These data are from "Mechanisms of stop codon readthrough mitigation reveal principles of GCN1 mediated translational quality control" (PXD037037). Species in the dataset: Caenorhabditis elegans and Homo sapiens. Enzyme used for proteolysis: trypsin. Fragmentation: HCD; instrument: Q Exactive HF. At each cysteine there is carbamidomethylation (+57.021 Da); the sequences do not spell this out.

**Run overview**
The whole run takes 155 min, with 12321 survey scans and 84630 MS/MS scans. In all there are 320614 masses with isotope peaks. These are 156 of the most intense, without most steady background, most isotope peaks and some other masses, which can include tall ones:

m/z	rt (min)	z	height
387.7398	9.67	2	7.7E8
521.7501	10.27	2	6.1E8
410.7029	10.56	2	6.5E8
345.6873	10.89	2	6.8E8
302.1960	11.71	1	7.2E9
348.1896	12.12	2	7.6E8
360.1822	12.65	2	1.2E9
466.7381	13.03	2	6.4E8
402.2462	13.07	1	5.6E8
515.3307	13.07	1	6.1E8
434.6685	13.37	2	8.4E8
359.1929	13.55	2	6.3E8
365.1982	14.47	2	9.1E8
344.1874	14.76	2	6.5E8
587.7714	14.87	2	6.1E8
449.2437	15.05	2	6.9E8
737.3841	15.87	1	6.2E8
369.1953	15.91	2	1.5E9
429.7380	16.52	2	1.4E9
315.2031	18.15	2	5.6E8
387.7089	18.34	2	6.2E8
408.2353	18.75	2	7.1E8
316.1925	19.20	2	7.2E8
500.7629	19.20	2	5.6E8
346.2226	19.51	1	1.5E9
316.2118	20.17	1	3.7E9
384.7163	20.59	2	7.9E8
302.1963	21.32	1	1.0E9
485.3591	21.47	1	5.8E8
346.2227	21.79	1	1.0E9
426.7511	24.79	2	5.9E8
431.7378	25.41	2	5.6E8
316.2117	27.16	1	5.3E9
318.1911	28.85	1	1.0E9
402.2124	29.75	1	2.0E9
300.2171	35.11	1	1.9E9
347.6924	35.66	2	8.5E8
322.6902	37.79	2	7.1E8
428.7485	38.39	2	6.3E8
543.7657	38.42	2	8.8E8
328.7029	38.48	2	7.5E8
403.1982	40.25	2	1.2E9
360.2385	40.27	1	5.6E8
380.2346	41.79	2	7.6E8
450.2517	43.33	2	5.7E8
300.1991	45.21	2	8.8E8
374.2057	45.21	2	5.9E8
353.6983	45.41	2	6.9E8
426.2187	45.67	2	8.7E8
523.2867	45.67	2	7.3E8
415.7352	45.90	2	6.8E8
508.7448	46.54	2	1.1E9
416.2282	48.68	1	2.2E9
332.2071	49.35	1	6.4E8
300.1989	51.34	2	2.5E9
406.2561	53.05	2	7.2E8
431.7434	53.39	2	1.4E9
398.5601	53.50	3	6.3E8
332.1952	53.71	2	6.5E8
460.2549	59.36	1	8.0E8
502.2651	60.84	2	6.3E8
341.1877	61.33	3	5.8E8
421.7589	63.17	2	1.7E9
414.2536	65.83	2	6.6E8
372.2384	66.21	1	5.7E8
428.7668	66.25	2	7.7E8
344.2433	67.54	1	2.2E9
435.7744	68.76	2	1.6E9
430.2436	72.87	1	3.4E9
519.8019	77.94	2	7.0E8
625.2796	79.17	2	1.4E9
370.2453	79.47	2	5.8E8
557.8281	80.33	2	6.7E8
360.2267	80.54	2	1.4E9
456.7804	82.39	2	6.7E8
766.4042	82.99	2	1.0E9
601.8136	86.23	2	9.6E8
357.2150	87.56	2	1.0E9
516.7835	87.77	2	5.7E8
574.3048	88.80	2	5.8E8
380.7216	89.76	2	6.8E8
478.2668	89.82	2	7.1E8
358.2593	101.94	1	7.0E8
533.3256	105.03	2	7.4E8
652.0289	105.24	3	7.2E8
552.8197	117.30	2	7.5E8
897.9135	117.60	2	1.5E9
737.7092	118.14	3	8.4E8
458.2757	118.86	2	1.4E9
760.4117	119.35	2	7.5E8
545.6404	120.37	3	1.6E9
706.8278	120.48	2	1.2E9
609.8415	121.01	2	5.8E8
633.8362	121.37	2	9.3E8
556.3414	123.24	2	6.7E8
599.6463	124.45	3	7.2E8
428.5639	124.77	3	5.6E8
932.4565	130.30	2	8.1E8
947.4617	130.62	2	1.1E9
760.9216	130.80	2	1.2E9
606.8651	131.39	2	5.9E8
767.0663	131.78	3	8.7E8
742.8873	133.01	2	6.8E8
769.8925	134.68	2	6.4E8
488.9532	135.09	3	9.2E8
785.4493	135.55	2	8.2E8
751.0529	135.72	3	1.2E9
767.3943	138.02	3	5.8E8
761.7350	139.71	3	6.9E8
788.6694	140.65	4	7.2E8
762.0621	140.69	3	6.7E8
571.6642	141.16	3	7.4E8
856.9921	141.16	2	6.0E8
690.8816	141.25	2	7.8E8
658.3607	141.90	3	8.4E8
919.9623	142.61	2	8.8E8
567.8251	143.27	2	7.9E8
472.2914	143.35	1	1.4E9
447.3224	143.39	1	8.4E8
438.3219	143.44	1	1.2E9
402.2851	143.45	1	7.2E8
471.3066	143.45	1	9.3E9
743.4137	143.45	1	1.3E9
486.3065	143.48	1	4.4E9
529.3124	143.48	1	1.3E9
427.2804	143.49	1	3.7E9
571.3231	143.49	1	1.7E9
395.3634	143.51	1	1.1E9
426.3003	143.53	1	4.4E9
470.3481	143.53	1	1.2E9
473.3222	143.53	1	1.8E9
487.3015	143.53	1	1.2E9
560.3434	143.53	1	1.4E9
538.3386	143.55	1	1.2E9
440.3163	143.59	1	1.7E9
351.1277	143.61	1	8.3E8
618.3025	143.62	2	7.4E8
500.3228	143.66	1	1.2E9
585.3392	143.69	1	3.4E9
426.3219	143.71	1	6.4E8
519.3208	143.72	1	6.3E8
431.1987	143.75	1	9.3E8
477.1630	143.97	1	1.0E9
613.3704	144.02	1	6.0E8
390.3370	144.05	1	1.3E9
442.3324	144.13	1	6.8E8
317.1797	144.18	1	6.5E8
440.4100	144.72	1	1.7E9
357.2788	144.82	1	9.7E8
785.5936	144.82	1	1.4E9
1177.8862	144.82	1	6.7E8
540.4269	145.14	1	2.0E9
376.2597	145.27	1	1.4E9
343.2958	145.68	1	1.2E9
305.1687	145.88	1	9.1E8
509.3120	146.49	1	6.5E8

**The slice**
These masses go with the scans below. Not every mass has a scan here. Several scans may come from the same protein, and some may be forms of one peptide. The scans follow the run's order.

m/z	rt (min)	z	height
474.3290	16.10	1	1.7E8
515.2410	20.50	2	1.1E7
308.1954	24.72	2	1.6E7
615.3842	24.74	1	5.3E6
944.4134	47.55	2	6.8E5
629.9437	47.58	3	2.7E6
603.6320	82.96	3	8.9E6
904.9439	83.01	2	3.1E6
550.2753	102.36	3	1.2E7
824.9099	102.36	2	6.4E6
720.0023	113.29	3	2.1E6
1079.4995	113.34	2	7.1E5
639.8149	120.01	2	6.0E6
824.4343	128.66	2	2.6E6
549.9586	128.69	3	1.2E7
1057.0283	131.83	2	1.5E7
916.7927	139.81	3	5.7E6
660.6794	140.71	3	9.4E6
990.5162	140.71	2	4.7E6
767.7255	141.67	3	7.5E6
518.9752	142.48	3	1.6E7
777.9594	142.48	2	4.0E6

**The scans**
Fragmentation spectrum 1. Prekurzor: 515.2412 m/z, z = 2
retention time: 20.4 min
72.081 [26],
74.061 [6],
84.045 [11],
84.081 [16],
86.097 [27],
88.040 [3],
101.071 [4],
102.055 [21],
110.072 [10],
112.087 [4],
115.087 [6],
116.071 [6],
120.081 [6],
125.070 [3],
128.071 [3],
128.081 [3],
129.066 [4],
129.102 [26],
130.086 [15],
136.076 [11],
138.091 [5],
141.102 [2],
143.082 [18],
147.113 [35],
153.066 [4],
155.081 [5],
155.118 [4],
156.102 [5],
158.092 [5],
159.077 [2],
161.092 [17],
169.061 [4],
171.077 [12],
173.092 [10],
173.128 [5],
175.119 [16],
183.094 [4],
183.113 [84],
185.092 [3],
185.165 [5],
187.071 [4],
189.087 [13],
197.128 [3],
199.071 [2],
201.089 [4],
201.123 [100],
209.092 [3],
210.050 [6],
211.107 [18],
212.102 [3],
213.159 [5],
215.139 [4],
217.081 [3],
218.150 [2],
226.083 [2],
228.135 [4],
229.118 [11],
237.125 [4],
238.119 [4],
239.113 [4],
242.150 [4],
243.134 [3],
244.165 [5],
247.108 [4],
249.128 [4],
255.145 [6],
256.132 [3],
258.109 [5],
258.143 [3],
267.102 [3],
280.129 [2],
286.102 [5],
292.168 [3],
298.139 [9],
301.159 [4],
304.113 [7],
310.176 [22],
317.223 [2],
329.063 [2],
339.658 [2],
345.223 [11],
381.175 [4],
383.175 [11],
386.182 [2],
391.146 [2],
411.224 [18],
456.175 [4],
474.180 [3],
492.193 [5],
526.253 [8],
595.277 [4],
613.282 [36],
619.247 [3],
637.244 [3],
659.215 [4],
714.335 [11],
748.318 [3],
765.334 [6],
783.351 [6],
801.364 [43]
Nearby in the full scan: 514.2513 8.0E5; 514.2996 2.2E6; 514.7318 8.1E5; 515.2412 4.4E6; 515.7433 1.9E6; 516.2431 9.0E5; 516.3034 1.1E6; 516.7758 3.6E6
Peptide: EVSTSDTYK, confident
From: Activator of Hsp90 ATPase AHSA1-like N-terminal domain-containing protein (ahsa-1, Q93168)
Peak identities: y1 at 147.113; y2 at 310.176; y3 at 411.224; y4 at 526.253; y5 at 613.282; y6 at 714.335; y7 at 801.364; b2 at 229.118; y1-18 at 129.102; y1-17 at 130.086; y2-18 at 292.168; y5-18 at 595.277; y7-18 at 783.351; b2-18 at 211.107; b3-18 at 298.139; a1 at 102.055; a2 at 201.123; internal ST-28 at 161.092; internal ST-18 at 171.077; internal ST at 189.087; internal DT-18 at 199.071; internal DT at 217.081; internal TSD-18 at 286.102; internal TSD at 304.113; internal STSD at 391.146; immonium V at 72.081; immonium T at 74.061; immonium E-18 at 84.045; immonium K-17 at 84.081; immonium D at 88.040; immonium Y at 136.076

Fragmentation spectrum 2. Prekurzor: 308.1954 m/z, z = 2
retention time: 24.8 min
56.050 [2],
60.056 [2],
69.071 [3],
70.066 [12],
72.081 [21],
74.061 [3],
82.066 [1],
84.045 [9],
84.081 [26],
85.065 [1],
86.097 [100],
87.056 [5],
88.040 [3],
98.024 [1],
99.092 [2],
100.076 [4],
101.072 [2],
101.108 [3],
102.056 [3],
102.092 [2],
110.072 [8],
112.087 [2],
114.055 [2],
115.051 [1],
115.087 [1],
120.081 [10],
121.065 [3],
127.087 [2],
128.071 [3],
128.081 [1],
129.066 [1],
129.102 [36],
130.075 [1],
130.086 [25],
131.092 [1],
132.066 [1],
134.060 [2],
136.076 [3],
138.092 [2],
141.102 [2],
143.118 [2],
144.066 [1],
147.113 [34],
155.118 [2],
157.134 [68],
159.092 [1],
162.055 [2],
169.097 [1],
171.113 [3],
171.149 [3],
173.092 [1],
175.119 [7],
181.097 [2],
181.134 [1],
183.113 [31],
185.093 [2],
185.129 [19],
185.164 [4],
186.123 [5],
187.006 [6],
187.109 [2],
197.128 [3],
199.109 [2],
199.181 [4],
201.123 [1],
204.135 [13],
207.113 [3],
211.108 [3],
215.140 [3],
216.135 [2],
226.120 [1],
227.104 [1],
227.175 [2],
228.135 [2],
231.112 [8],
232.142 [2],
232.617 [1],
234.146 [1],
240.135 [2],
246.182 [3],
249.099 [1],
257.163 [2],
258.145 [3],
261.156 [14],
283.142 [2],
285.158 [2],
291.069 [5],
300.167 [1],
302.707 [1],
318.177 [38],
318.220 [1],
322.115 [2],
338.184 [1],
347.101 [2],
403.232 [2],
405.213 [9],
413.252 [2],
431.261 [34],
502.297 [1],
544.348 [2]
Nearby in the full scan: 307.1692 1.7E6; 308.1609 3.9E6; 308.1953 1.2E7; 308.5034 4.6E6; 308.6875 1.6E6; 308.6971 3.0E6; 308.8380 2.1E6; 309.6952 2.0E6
Peptide: ALLGGGK, fairly confident
From: Propionyl-CoA carboxylase beta chain, mitochondrial (pccb-1, Q20676)
Peak identities: y1 at 147.113; y2 at 204.135; y3 at 261.156; y4 at 318.177; y5 at 431.261; y5^2 at 216.135; y6 at 544.348; b2 at 185.129; y1-18 at 129.102; y1-17 at 130.086; y2-18 at 186.123; y2-17 at 187.109; y4-18 at 300.167; a2 at 157.134; internal GG-28 at 87.056; internal GG at 115.051; internal LG-28 at 143.118; internal LG at 171.113; internal LL-28 at 199.181; internal LL at 227.175; internal LGG at 228.135; internal LGGG at 285.158; immonium K-17 at 84.081; immonium L/I at 86.097; immonium K at 101.108

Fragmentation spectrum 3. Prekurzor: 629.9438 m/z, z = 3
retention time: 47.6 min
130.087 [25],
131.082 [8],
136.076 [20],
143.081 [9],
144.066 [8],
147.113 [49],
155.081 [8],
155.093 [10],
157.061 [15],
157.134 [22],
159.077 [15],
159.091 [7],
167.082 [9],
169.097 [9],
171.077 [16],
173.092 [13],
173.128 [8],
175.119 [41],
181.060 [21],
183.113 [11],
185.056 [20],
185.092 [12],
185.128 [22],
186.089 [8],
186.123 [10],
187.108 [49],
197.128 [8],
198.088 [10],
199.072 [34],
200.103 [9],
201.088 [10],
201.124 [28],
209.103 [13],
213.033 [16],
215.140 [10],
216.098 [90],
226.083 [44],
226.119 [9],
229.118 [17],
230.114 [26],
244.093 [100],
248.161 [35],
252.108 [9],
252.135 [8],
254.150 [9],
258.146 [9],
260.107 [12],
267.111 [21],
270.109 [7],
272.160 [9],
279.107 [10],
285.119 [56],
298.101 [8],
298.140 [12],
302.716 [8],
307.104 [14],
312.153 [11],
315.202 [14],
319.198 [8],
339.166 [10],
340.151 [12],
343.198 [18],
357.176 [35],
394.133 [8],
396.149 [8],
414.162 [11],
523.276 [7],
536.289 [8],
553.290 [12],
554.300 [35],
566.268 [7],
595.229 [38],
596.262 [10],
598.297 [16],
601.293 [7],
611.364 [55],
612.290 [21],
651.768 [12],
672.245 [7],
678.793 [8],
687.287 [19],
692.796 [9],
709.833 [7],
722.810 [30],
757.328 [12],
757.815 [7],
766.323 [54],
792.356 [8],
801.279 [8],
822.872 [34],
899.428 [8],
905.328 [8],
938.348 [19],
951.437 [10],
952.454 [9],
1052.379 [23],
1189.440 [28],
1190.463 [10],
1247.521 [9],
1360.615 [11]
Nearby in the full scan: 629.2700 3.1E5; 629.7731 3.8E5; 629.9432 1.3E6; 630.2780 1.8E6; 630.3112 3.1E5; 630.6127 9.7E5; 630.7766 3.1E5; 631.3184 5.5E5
Peptide: NELSAAIHNHEEEEHE, confident
From: Transmembrane protein (CELE_F13E9.11, K8ESG8)
Peak identities: y2 at 285.119; y3 at 414.162; y5 at 672.245; y6 at 801.279; y7 at 938.348; y8 at 1052.379; y9 at 1189.440; y9^2 at 595.229; y10^2 at 651.768; y11^2 at 687.287; y12^2 at 722.810; y13^2 at 766.323; y14^2 at 822.872; b2 at 244.093; b3 at 357.176; y2-18 at 267.111; y3-18 at 396.149; y13-18^2 at 757.328; y13-17^2 at 757.815; b2-18 at 226.083; b3-18 at 339.166; b3-17 at 340.151; a2 at 216.098; internal SAA at 230.114; internal LSA-18 at 254.150; internal LSA at 272.160; internal LSAA at 343.198

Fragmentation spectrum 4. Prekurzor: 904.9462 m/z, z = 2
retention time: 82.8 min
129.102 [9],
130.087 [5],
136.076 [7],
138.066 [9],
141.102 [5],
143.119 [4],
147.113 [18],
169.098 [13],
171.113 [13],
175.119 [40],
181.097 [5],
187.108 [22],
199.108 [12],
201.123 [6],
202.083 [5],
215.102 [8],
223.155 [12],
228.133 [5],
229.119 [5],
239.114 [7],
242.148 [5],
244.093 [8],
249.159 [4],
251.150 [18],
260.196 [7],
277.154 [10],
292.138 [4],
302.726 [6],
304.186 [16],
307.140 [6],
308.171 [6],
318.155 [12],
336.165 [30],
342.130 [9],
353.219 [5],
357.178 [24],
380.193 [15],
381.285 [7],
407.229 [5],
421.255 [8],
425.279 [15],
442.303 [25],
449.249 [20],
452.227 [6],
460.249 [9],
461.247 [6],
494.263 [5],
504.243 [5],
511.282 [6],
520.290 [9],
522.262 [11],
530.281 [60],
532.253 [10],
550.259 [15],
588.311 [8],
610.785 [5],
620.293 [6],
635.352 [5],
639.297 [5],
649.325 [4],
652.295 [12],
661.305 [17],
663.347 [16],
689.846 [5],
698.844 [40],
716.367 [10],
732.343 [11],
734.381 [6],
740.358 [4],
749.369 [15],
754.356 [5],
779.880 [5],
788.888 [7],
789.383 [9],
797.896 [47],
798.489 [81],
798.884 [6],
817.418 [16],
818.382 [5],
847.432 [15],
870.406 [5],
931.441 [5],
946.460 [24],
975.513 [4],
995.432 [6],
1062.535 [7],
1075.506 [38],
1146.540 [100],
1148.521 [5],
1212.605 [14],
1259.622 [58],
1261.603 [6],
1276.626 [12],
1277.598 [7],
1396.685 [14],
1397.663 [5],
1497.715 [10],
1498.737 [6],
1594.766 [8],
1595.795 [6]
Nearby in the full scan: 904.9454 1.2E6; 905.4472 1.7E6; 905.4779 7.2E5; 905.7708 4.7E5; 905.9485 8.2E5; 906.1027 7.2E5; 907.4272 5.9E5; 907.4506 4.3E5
Peptide: DVPTHLAEETQQGLDR, confident
From: Activator of Hsp90 ATPase AHSA1-like N-terminal domain-containing protein (ahsa-1, Q93168)
Peak identities: y1 at 175.119; y4 at 460.249; y5 at 588.311; y6 at 716.367; y7 at 817.418; y8 at 946.460; y9 at 1075.506; y10 at 1146.540; y11 at 1259.622; y12 at 1396.685; y12^2 at 698.844; y13 at 1497.715; y13^2 at 749.369; y14^2 at 797.896; y15^2 at 847.432; b2 at 215.102; b5 at 550.259; b6 at 663.347; b7 at 734.381; y12-18^2 at 689.846; y13-18^2 at 740.358; y14-18^2 at 788.888; y14-17^2 at 789.383; b5-18 at 532.253; a2 at 187.108; a6 at 635.352; internal GL-28 at 143.119; internal GL at 171.113; internal PT-18 at 181.097; internal PT at 199.108; internal LD-28 at 201.123; internal HL-28 at 223.155; internal LD at 229.119; internal TH at 239.114; internal HL at 251.150; internal PTH-18 at 318.155; internal PTH at 336.165; internal PTHL at 449.249; internal PTHLA at 520.290

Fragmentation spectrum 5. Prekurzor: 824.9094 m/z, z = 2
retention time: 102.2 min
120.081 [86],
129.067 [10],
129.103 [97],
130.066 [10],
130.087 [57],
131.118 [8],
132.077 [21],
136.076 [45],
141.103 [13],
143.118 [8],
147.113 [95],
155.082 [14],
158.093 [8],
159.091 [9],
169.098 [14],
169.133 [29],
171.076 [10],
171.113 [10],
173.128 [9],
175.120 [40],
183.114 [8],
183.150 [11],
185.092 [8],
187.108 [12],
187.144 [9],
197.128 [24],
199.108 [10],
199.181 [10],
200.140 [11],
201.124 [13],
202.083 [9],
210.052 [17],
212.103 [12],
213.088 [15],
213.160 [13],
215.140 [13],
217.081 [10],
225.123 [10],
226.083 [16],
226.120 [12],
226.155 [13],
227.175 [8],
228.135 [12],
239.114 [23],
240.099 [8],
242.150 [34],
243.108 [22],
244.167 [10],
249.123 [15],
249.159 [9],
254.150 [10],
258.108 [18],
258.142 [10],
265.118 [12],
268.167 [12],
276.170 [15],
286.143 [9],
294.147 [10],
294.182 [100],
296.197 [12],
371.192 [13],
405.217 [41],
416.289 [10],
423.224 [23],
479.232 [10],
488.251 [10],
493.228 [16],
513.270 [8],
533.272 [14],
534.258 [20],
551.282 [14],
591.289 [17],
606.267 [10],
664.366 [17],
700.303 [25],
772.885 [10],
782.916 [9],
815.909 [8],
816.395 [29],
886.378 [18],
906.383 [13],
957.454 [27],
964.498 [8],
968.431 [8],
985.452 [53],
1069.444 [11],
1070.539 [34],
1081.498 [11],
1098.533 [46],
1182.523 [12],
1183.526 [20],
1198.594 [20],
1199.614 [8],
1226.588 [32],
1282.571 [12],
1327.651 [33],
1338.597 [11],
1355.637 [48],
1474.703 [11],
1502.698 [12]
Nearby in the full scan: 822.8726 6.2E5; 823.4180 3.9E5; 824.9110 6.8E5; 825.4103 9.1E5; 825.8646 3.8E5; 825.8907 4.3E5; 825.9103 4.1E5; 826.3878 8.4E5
Peptide: NQGERDWVLQEFK, confident
From: RNA helicase (ddx-17, Q9XUW5)
Peak identities: y1 at 147.113; y2 at 294.182; y3 at 423.224; y4 at 551.282; y5 at 664.366; b2 at 243.108; b6 at 700.303; b7 at 886.378; b8 at 985.452; b8^2 at 493.228; b9 at 1098.533; b10 at 1226.588; b11 at 1355.637; b12 at 1502.698; y1-18 at 129.103; y1-17 at 130.087; y2-18 at 276.170; y3-18 at 405.217; y4-18 at 533.272; y4-17 at 534.258; b2-17 at 226.083; b8-17 at 968.431; b9-17 at 1081.498; b11-17 at 1338.597; a8 at 957.454; a9 at 1070.539; a10 at 1198.594; a12 at 1474.703; precursor-18^2 at 815.909; precursor-17^2 at 816.395; internal VL at 213.160; internal QE-18 at 240.099; internal LQ at 242.150; internal QE at 258.108; internal LQE at 371.192; immonium F at 120.081; immonium W at 159.091

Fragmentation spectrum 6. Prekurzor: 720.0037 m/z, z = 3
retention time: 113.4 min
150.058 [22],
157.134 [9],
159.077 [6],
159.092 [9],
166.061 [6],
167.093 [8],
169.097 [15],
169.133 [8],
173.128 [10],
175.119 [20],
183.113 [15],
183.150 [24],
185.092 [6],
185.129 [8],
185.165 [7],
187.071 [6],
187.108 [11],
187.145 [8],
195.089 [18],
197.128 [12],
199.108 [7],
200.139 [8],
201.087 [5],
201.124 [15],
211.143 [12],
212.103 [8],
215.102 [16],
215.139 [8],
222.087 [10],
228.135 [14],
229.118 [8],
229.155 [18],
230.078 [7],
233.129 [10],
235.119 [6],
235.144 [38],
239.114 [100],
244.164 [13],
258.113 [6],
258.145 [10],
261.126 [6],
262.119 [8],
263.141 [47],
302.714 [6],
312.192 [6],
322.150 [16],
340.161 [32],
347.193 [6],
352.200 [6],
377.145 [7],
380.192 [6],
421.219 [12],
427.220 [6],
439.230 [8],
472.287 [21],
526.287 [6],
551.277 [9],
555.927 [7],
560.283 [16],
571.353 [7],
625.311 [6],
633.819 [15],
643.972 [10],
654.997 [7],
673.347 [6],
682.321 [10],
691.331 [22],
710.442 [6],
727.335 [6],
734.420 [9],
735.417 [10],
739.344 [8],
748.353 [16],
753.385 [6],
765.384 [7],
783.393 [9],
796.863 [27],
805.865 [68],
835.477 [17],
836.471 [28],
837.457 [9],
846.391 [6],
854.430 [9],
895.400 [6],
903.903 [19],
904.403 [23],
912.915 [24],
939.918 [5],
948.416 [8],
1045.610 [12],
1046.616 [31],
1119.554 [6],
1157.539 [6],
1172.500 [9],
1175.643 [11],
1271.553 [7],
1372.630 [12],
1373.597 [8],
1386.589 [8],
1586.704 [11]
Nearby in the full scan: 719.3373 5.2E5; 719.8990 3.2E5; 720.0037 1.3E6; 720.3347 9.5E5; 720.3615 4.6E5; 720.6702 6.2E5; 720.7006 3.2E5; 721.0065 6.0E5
Peptide: THTVTSGVAHGAFDNDVDALM, confident
From: Propionyl-CoA carboxylase beta chain, mitochondrial (pccb-1, Q20676)
Peak identities: y1 at 150.058; y2 at 263.141; b2 at 239.114; b3 at 340.161; b4 at 439.230; b8 at 783.393; b9 at 854.430; b12 at 1119.554; b12^2 at 560.283; b13^2 at 633.819; b14^2 at 691.331; b15^2 at 748.353; b16^2 at 805.865; b18^2 at 912.915; b19^2 at 948.416; b3-18 at 322.150; b4-18 at 421.219; b8-18 at 765.384; b12-18^2 at 551.277; b14-18^2 at 682.321; b15-18^2 at 739.344; b16-18^2 at 796.863; b17-18^2 at 846.391; b18-18^2 at 903.903; b18-17^2 at 904.403; b19-17^2 at 939.918; internal AL-28 at 157.134; internal DA-28 at 159.077; internal HG-28 at 167.093; internal TV-28 at 173.128; internal TV-18 at 183.113; internal AL at 185.129; internal DA at 187.071; internal DV-28 at 187.108; internal HG at 195.089; internal TV at 201.124; internal DV at 215.102; internal GVA at 228.135; internal DN at 230.078; internal FDN at 377.145

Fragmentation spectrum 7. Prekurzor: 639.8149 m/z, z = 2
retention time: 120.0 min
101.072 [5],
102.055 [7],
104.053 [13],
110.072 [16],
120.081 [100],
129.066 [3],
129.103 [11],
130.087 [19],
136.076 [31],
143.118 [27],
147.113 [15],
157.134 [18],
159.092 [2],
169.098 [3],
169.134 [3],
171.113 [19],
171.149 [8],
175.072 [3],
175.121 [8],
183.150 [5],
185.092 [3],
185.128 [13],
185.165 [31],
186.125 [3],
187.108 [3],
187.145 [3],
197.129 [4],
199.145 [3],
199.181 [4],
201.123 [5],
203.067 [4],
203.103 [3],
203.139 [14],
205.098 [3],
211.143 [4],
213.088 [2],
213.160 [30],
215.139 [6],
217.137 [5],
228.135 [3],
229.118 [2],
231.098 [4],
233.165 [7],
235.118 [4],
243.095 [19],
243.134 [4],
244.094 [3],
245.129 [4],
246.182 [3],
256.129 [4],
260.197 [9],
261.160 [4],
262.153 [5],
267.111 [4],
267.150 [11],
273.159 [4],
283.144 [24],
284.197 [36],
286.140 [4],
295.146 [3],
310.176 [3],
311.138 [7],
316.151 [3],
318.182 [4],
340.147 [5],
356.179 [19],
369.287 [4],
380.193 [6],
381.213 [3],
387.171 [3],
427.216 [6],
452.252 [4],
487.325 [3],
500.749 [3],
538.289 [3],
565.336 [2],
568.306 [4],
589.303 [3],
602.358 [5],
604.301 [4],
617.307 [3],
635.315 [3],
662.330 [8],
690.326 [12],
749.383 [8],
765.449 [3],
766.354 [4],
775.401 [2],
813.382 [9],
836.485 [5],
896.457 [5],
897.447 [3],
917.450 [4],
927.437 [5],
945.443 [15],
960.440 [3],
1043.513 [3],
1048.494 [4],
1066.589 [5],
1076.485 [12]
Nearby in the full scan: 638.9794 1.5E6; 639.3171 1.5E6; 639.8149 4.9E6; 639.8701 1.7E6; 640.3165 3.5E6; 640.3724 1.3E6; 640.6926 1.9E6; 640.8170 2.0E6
Peptide: FYLEHPSAMLA, doubtful
From: Lipoamide acyltransferase component of branched-chain alpha-keto acid dehydrogenase complex, mitochondrial (dbt-1, Q23571), if the peptide is right
Peak identities: y2 at 203.139; y6 at 589.303; b2 at 311.138; b5 at 690.326; b8 at 945.443; b9 at 1076.485; y2-18 at 185.128; b8-18 at 927.437; a2 at 283.144; a5 at 662.330; a8 at 917.450; a9 at 1048.494; internal PSA at 256.129; internal LEH at 380.193; internal PSAM at 387.171; immonium E at 102.055; immonium M at 104.053; immonium H at 110.072; immonium F at 120.081; immonium Y at 136.076

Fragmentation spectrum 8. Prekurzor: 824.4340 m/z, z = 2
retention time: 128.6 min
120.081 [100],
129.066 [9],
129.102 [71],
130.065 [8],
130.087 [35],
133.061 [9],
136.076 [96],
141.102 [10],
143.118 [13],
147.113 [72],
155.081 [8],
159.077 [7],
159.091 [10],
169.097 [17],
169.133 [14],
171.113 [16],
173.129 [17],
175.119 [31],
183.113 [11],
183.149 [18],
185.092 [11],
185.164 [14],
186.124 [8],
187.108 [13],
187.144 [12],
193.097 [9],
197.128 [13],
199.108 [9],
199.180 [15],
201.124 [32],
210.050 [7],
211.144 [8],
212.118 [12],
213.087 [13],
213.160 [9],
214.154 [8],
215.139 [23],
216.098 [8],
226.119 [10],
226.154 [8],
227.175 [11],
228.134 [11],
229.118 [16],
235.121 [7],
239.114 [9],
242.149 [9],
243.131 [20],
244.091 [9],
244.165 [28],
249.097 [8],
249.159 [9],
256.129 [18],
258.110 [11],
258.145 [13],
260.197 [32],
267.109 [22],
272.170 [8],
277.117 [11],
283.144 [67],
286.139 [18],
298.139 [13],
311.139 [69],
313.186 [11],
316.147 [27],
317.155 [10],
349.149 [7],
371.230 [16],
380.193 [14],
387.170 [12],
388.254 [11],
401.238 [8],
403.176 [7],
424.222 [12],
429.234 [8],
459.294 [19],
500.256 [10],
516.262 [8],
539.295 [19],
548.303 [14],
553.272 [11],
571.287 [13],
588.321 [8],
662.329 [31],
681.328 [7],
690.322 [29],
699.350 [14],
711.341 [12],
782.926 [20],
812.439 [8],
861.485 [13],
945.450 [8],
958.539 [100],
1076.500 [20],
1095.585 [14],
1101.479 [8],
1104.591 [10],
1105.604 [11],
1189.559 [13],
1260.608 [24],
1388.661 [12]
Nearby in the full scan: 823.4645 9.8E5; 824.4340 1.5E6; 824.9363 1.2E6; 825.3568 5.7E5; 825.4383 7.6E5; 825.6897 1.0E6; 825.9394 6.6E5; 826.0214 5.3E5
Peptide: FYLEHPSAMLAQLK, confident
From: Lipoamide acyltransferase component of branched-chain alpha-keto acid dehydrogenase complex, mitochondrial (dbt-1, Q23571)
Peak identities: y1 at 147.113; y2 at 260.197; y3 at 388.254; y4 at 459.294; y8 at 861.485; y9 at 958.539; y10 at 1095.585; y10^2 at 548.303; b2 at 311.139; b3 at 424.222; b4 at 553.272; b5 at 690.322; b8 at 945.450; b9 at 1076.500; b10 at 1189.559; b11 at 1260.608; b12 at 1388.661; y1-18 at 129.102; y1-17 at 130.087; y3-17 at 371.230; y10-18^2 at 539.295; a2 at 283.144; a5 at 662.329; internal SA at 159.077; internal PS at 185.092; internal QL-28 at 214.154; internal LE-28 at 215.139; internal HP at 235.121; internal EH-28 at 239.114; internal QL at 242.149; internal LE at 243.131; internal EH-18 at 249.097; internal PSA at 256.129; internal EH at 267.109; internal LAQ at 313.186; internal LEH at 380.193; internal PSAM at 387.170; internal PSAML at 500.256; internal PSAMLA at 571.287; immonium F at 120.081; immonium Y at 136.076

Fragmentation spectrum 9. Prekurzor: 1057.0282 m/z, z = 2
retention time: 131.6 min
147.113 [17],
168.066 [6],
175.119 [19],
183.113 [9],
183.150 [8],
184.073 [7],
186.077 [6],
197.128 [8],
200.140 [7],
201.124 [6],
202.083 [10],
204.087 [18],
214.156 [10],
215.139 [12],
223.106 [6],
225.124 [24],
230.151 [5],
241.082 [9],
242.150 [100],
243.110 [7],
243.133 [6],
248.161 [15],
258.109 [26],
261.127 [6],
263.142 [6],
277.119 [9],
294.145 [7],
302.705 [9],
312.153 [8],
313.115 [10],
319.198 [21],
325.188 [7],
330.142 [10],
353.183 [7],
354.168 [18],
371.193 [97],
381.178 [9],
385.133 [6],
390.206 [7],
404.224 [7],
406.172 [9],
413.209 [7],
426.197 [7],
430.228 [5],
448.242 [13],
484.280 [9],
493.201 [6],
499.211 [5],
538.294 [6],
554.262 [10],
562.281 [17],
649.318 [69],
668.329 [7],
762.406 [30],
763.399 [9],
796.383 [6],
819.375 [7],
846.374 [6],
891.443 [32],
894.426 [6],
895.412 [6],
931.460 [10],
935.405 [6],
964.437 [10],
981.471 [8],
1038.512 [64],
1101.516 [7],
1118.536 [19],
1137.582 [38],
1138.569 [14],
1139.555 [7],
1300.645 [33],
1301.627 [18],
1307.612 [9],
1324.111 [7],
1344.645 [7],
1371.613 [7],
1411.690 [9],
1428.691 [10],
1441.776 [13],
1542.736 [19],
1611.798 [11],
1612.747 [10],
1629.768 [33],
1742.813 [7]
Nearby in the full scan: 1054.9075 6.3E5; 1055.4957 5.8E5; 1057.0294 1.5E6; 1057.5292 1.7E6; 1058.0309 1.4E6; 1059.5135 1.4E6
Peptide: unknown

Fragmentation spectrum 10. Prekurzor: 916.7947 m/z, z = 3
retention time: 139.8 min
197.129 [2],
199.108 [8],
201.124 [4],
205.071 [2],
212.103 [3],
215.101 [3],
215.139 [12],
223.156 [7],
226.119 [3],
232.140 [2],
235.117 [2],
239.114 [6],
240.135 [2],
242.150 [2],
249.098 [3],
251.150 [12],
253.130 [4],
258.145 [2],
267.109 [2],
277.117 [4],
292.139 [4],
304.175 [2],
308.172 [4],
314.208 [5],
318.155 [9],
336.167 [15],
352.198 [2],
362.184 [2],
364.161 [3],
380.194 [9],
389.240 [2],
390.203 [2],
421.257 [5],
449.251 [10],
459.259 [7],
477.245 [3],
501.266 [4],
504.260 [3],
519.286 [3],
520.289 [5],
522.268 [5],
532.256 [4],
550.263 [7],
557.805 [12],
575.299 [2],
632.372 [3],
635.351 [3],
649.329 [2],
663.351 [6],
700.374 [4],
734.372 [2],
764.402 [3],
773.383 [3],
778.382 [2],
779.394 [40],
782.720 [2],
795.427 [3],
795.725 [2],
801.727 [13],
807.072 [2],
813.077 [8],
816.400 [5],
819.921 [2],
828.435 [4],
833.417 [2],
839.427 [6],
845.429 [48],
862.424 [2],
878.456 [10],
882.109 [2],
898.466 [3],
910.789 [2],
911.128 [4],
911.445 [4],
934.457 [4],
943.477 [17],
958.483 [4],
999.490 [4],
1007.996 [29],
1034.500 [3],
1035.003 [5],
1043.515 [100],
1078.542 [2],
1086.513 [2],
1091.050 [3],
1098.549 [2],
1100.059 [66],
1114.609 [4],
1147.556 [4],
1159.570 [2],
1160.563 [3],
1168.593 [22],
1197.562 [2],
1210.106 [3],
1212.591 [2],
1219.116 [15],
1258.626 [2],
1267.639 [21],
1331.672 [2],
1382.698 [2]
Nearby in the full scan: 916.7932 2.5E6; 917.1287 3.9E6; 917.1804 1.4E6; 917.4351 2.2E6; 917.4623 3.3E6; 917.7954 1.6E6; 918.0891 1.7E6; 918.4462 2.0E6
Against scan 4, the neutral mass is about 939.48 Da heavier. Recurring here: that scan's b2, b5, b6 and b7. Moved by the same mass, divided by the ion's charge: that scan's y1 to 1114.609 (y9 here), y12^2 to 1168.593 (y20^2 here), y13^2 to 1219.116 (y21^2 here), y14^2 to 1267.639 (y22^2 here).
Peptide: DVPTHLAEETQQGLDRYYLSSIGR, confident
From: Activator of Hsp90 ATPase AHSA1-like N-terminal domain-containing protein (ahsa-1, Q93168)
Peak identities: y2 at 232.140; y5 at 519.286; y6 at 632.372; y7 at 795.427; y8 at 958.483; y9 at 1114.609; y9^2 at 557.805; y12^2 at 700.374; y13^2 at 764.402; y14^2 at 828.435; y16^2 at 943.477; y17^2 at 1007.996; y18^2 at 1043.515; y19^2 at 1100.059; y20^2 at 1168.593; y21^2 at 1219.116; y21^3 at 813.077; y22^2 at 1267.639; y23^3 at 878.456; b2 at 215.101; b5 at 550.263; b6 at 663.351; b7 at 734.372; y6-17^2 at 308.172; y10-17 at 1212.591; y12-17 at 1382.698; y14-17^2 at 819.921; y16-18^2 at 934.457; y17-17^2 at 999.490; y18-18^2 at 1034.500; y18-17^2 at 1035.003; y19-18^2 at 1091.050; y20-18^2 at 1159.570; y21-18^2 at 1210.106; y22-18^2 at 1258.626; b5-18 at 532.256; b8-18 at 845.429; a5 at 522.268; a6 at 635.351; precursor-18^3 at 910.789; precursor-17^3 at 911.128; internal VP at 197.129; internal PT at 199.108; internal LS at 201.124; internal HL-28 at 223.156; internal TH at 239.114; internal SIG-18 at 240.135; internal HL at 251.150; internal SIG at 258.145; internal PTH-18 at 318.155; internal PTH at 336.167; internal THL at 352.198; internal PTHL at 449.251; internal PTHLA at 520.289; internal PTHLAE at 649.329

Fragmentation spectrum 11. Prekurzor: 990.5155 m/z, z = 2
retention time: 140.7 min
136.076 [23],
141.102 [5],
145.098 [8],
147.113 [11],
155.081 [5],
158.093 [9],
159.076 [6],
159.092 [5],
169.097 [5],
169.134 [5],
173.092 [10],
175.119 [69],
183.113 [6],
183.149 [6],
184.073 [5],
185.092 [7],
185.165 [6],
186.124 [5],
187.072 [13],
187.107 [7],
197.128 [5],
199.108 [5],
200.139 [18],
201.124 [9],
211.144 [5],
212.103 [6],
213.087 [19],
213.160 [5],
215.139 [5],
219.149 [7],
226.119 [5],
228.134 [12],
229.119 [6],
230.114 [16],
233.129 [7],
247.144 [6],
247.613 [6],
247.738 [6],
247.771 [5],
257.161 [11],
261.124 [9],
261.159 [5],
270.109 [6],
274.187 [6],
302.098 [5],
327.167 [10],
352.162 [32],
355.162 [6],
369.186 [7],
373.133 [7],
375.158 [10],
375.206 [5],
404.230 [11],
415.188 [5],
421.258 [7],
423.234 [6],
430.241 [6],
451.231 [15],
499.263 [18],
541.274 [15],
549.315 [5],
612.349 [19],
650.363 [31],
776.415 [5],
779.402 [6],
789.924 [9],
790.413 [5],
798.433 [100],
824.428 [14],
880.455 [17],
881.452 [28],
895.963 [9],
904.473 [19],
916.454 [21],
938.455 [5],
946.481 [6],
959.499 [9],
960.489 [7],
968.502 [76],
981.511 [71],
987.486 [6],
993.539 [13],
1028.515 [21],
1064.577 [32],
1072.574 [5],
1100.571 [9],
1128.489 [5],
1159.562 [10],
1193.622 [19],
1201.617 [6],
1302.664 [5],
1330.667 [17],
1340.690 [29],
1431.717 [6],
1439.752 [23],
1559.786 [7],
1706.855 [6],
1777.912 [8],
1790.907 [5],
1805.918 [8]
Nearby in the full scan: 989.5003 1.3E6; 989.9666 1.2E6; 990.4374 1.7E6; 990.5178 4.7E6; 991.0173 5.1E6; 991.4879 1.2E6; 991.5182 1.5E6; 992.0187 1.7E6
Peptide: ATPDRVFEALTETQFVR, confident
From: Activator of Hsp90 ATPase AHSA1-like N-terminal domain-containing protein (ahsa-1, Q93168)
Peak identities: y1 at 175.119; y2 at 274.187; y3 at 421.258; y4 at 549.315; y5 at 650.363; y6 at 779.402; y7 at 880.455; y8 at 993.539; y9 at 1064.577; y10 at 1193.622; y11 at 1340.690; y12 at 1439.752; y13^2 at 798.433; y15^2 at 904.473; b2 at 173.092; b5 at 541.274; b8 at 916.454; b9 at 987.486; b10 at 1100.571; b11 at 1201.617; b12 at 1330.667; b13 at 1431.717; b14 at 1559.786; b15 at 1706.855; b16 at 1805.918; y1-17 at 158.093; y2-17 at 257.161; y3-17 at 404.230; y13-17^2 at 789.924; y15-17 at 1790.907; y15-17^2 at 895.963; y16-17^2 at 946.481; b2-18 at 155.081; a2 at 145.098; a9 at 959.499; a10 at 1072.574; a12 at 1302.664; a16 at 1777.912; precursor-18^2 at 981.511; internal PD-28 at 185.092; internal LT-18 at 197.128; internal TP at 199.108; internal TQ-18 at 212.103; internal PD at 213.087; internal LT at 215.139; internal VF-28 at 219.149; internal TQ at 230.114; internal VF at 247.144; internal PDR at 369.186; internal QFV at 375.206

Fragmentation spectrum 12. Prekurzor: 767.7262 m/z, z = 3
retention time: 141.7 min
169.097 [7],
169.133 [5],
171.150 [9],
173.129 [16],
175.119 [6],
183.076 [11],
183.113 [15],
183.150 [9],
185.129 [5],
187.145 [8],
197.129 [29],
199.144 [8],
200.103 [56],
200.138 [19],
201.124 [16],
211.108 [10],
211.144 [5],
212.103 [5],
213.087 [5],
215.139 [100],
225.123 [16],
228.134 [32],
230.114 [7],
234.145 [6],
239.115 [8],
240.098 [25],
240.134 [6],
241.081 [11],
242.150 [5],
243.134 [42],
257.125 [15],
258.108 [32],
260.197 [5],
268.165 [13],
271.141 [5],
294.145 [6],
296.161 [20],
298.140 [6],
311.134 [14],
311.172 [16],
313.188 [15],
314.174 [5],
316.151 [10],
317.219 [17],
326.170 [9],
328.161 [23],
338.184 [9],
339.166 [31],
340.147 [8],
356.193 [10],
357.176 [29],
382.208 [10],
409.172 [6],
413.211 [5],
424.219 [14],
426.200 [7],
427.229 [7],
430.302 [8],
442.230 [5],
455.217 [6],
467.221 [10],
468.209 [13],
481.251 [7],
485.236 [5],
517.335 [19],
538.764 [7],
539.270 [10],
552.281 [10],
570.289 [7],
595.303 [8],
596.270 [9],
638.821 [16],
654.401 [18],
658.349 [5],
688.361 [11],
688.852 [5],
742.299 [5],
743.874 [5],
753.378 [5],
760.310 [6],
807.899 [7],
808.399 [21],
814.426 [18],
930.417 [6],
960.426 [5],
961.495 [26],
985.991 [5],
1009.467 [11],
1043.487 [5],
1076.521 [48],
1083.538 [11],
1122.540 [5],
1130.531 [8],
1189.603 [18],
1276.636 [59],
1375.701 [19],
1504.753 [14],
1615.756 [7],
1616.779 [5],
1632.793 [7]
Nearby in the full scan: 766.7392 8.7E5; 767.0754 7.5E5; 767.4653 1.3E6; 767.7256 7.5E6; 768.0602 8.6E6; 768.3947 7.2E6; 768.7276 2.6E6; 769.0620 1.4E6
Peptide: ELAQQVQEVSIDFCHSLGLK, confident
From: RNA helicase (ddx-17, Q9XUW5)
Peak identities: y2 at 260.197; y3 at 317.219; y4 at 430.302; y5 at 517.335; y6 at 654.401; y7 at 814.426; y8 at 961.495; y8^2 at 481.251; y9 at 1076.521; y9^2 at 538.764; y10 at 1189.603; y10^2 at 595.303; y11 at 1276.636; y11^2 at 638.821; y12 at 1375.701; y12^2 at 688.361; y13 at 1504.753; y14 at 1632.793; b2 at 243.134; b3 at 314.174; b4 at 442.230; b5 at 570.289; y13-18^2 at 743.874; y14-18^2 at 807.899; y14-17^2 at 808.399; y17-17^2 at 985.991; b2-18 at 225.123; b3-18 at 296.161; b4-18 at 424.219; b5-18 at 552.281; a2 at 215.139; internal SI-28 at 173.129; internal SI-18 at 183.113; internal LA at 185.129; internal AQ at 200.103; internal QV-28 at 200.138; internal SI at 201.124; internal QV at 228.134; internal QE-28 at 230.114; internal QE-18 at 240.098; internal QQ at 257.125; internal QE at 258.108; internal EVS-18 at 298.140; internal LAQ at 313.188; internal EVS at 316.151; internal AQQ at 328.161; internal HSL at 338.184; internal VQE-18 at 339.166; internal QQV at 356.193; internal VQE at 357.176; internal AQQV at 427.229; internal QVQE at 485.236

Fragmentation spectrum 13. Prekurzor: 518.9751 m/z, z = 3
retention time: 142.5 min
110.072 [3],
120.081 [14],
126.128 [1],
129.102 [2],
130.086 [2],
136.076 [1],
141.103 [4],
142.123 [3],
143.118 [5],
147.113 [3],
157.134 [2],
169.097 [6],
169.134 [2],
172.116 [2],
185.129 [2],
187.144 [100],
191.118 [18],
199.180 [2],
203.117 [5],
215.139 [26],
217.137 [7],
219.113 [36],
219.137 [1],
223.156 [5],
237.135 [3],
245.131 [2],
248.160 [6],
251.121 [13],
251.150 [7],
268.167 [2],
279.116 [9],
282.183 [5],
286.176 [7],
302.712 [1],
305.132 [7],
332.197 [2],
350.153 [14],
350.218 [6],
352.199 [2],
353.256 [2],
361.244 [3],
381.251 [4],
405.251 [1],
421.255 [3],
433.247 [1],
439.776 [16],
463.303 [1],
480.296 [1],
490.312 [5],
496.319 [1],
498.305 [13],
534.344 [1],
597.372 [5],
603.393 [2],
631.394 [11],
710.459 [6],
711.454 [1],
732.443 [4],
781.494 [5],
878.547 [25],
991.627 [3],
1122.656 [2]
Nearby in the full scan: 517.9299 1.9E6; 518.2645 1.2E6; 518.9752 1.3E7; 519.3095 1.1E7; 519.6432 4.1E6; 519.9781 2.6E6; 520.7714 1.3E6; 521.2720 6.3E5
Peptide: TLAFMLPALVHITK, confident
From: RNA helicase (ddx-17, Q9XUW5)
Peak identities: y1 at 147.113; y2 at 248.160; y3 at 361.244; y4 at 498.305; y5 at 597.372; y6 at 710.459; y7 at 781.494; y8 at 878.547; y8^2 at 439.776; y9 at 991.627; y9^2 at 496.319; b2 at 215.139; b3 at 286.176; b4 at 433.247; y1-18 at 129.102; y1-17 at 130.086; y4-18 at 480.296; b3-18 at 268.167; a2 at 187.144; a4 at 405.251; internal PA-28 at 141.103; internal LA-28 at 157.134; internal PA at 169.097; internal LA at 185.129; internal AF-28 at 191.118; internal ML-28 at 217.137; internal AF at 219.113; internal HI-28 at 223.156; internal VH at 237.135; internal ML at 245.131; internal FM-28 at 251.121; internal HI at 251.150; internal FM at 279.116; internal LPA at 282.183; internal LAF at 332.197; internal AFM at 350.153; internal LVH at 350.218; internal HIT at 352.199; internal PALV at 381.251; internal ALVH at 421.255; internal LVHI at 463.303; internal PALVHI at 631.394; immonium H at 110.072; immonium F at 120.081

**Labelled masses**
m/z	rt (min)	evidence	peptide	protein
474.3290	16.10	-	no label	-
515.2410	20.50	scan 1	EVSTSDTYK	ahsa-1
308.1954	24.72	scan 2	ALLGGGK	pccb-1
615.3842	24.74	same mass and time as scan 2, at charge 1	ALLGGGK	pccb-1
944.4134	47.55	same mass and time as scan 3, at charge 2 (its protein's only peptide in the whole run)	NELSAAIHNHEEEEHE	Transmembrane protein (K8ESG8) (rests on one peptide)
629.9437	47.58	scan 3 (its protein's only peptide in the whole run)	NELSAAIHNHEEEEHE	Transmembrane protein (K8ESG8) (rests on one peptide)
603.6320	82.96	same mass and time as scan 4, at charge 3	DVPTHLAEETQQGLDR	ahsa-1
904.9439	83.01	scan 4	DVPTHLAEETQQGLDR	ahsa-1
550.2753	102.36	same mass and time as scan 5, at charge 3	NQGERDWVLQEFK	ddx-17
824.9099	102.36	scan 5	NQGERDWVLQEFK	ddx-17
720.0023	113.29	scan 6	THTVTSGVAHGAFDNDVDALM	pccb-1
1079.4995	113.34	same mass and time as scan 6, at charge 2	THTVTSGVAHGAFDNDVDALM	pccb-1
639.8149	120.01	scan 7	FYLEHPSAMLA (only a guess)	dbt-1, if the peptide is right
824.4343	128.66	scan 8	FYLEHPSAMLAQLK	dbt-1
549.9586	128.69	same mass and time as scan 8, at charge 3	FYLEHPSAMLAQLK	dbt-1
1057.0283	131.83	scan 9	no label	-
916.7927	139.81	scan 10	DVPTHLAEETQQGLDRYYLSSIGR	ahsa-1
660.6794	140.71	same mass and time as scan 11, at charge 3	ATPDRVFEALTETQFVR	ahsa-1
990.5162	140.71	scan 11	ATPDRVFEALTETQFVR	ahsa-1
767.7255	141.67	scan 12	ELAQQVQEVSIDFCHSLGLK	ddx-17
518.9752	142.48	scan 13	TLAFMLPALVHITK	ddx-17
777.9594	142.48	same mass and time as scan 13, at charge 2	TLAFMLPALVHITK	ddx-17

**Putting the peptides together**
- Scans 1, 4, 10 and 11: 4 peptides of Activator of Hsp90 ATPase AHSA1-like N-terminal domain-containing protein (ahsa-1, Q93168). These scans cover residues 212-237 and 311-334 of its 342 residues.
- Scans 2 and 6: 2 peptides of Propionyl-CoA carboxylase beta chain, mitochondrial (pccb-1, Q20676). These scans cover residues 44-50 and 245-265 of its 536 residues.
- Scans 5, 12 and 13: 3 peptides of RNA helicase (ddx-17, Q9XUW5). These scans cover residues 180-193, 213-232 and 411-423 of its 561 residues.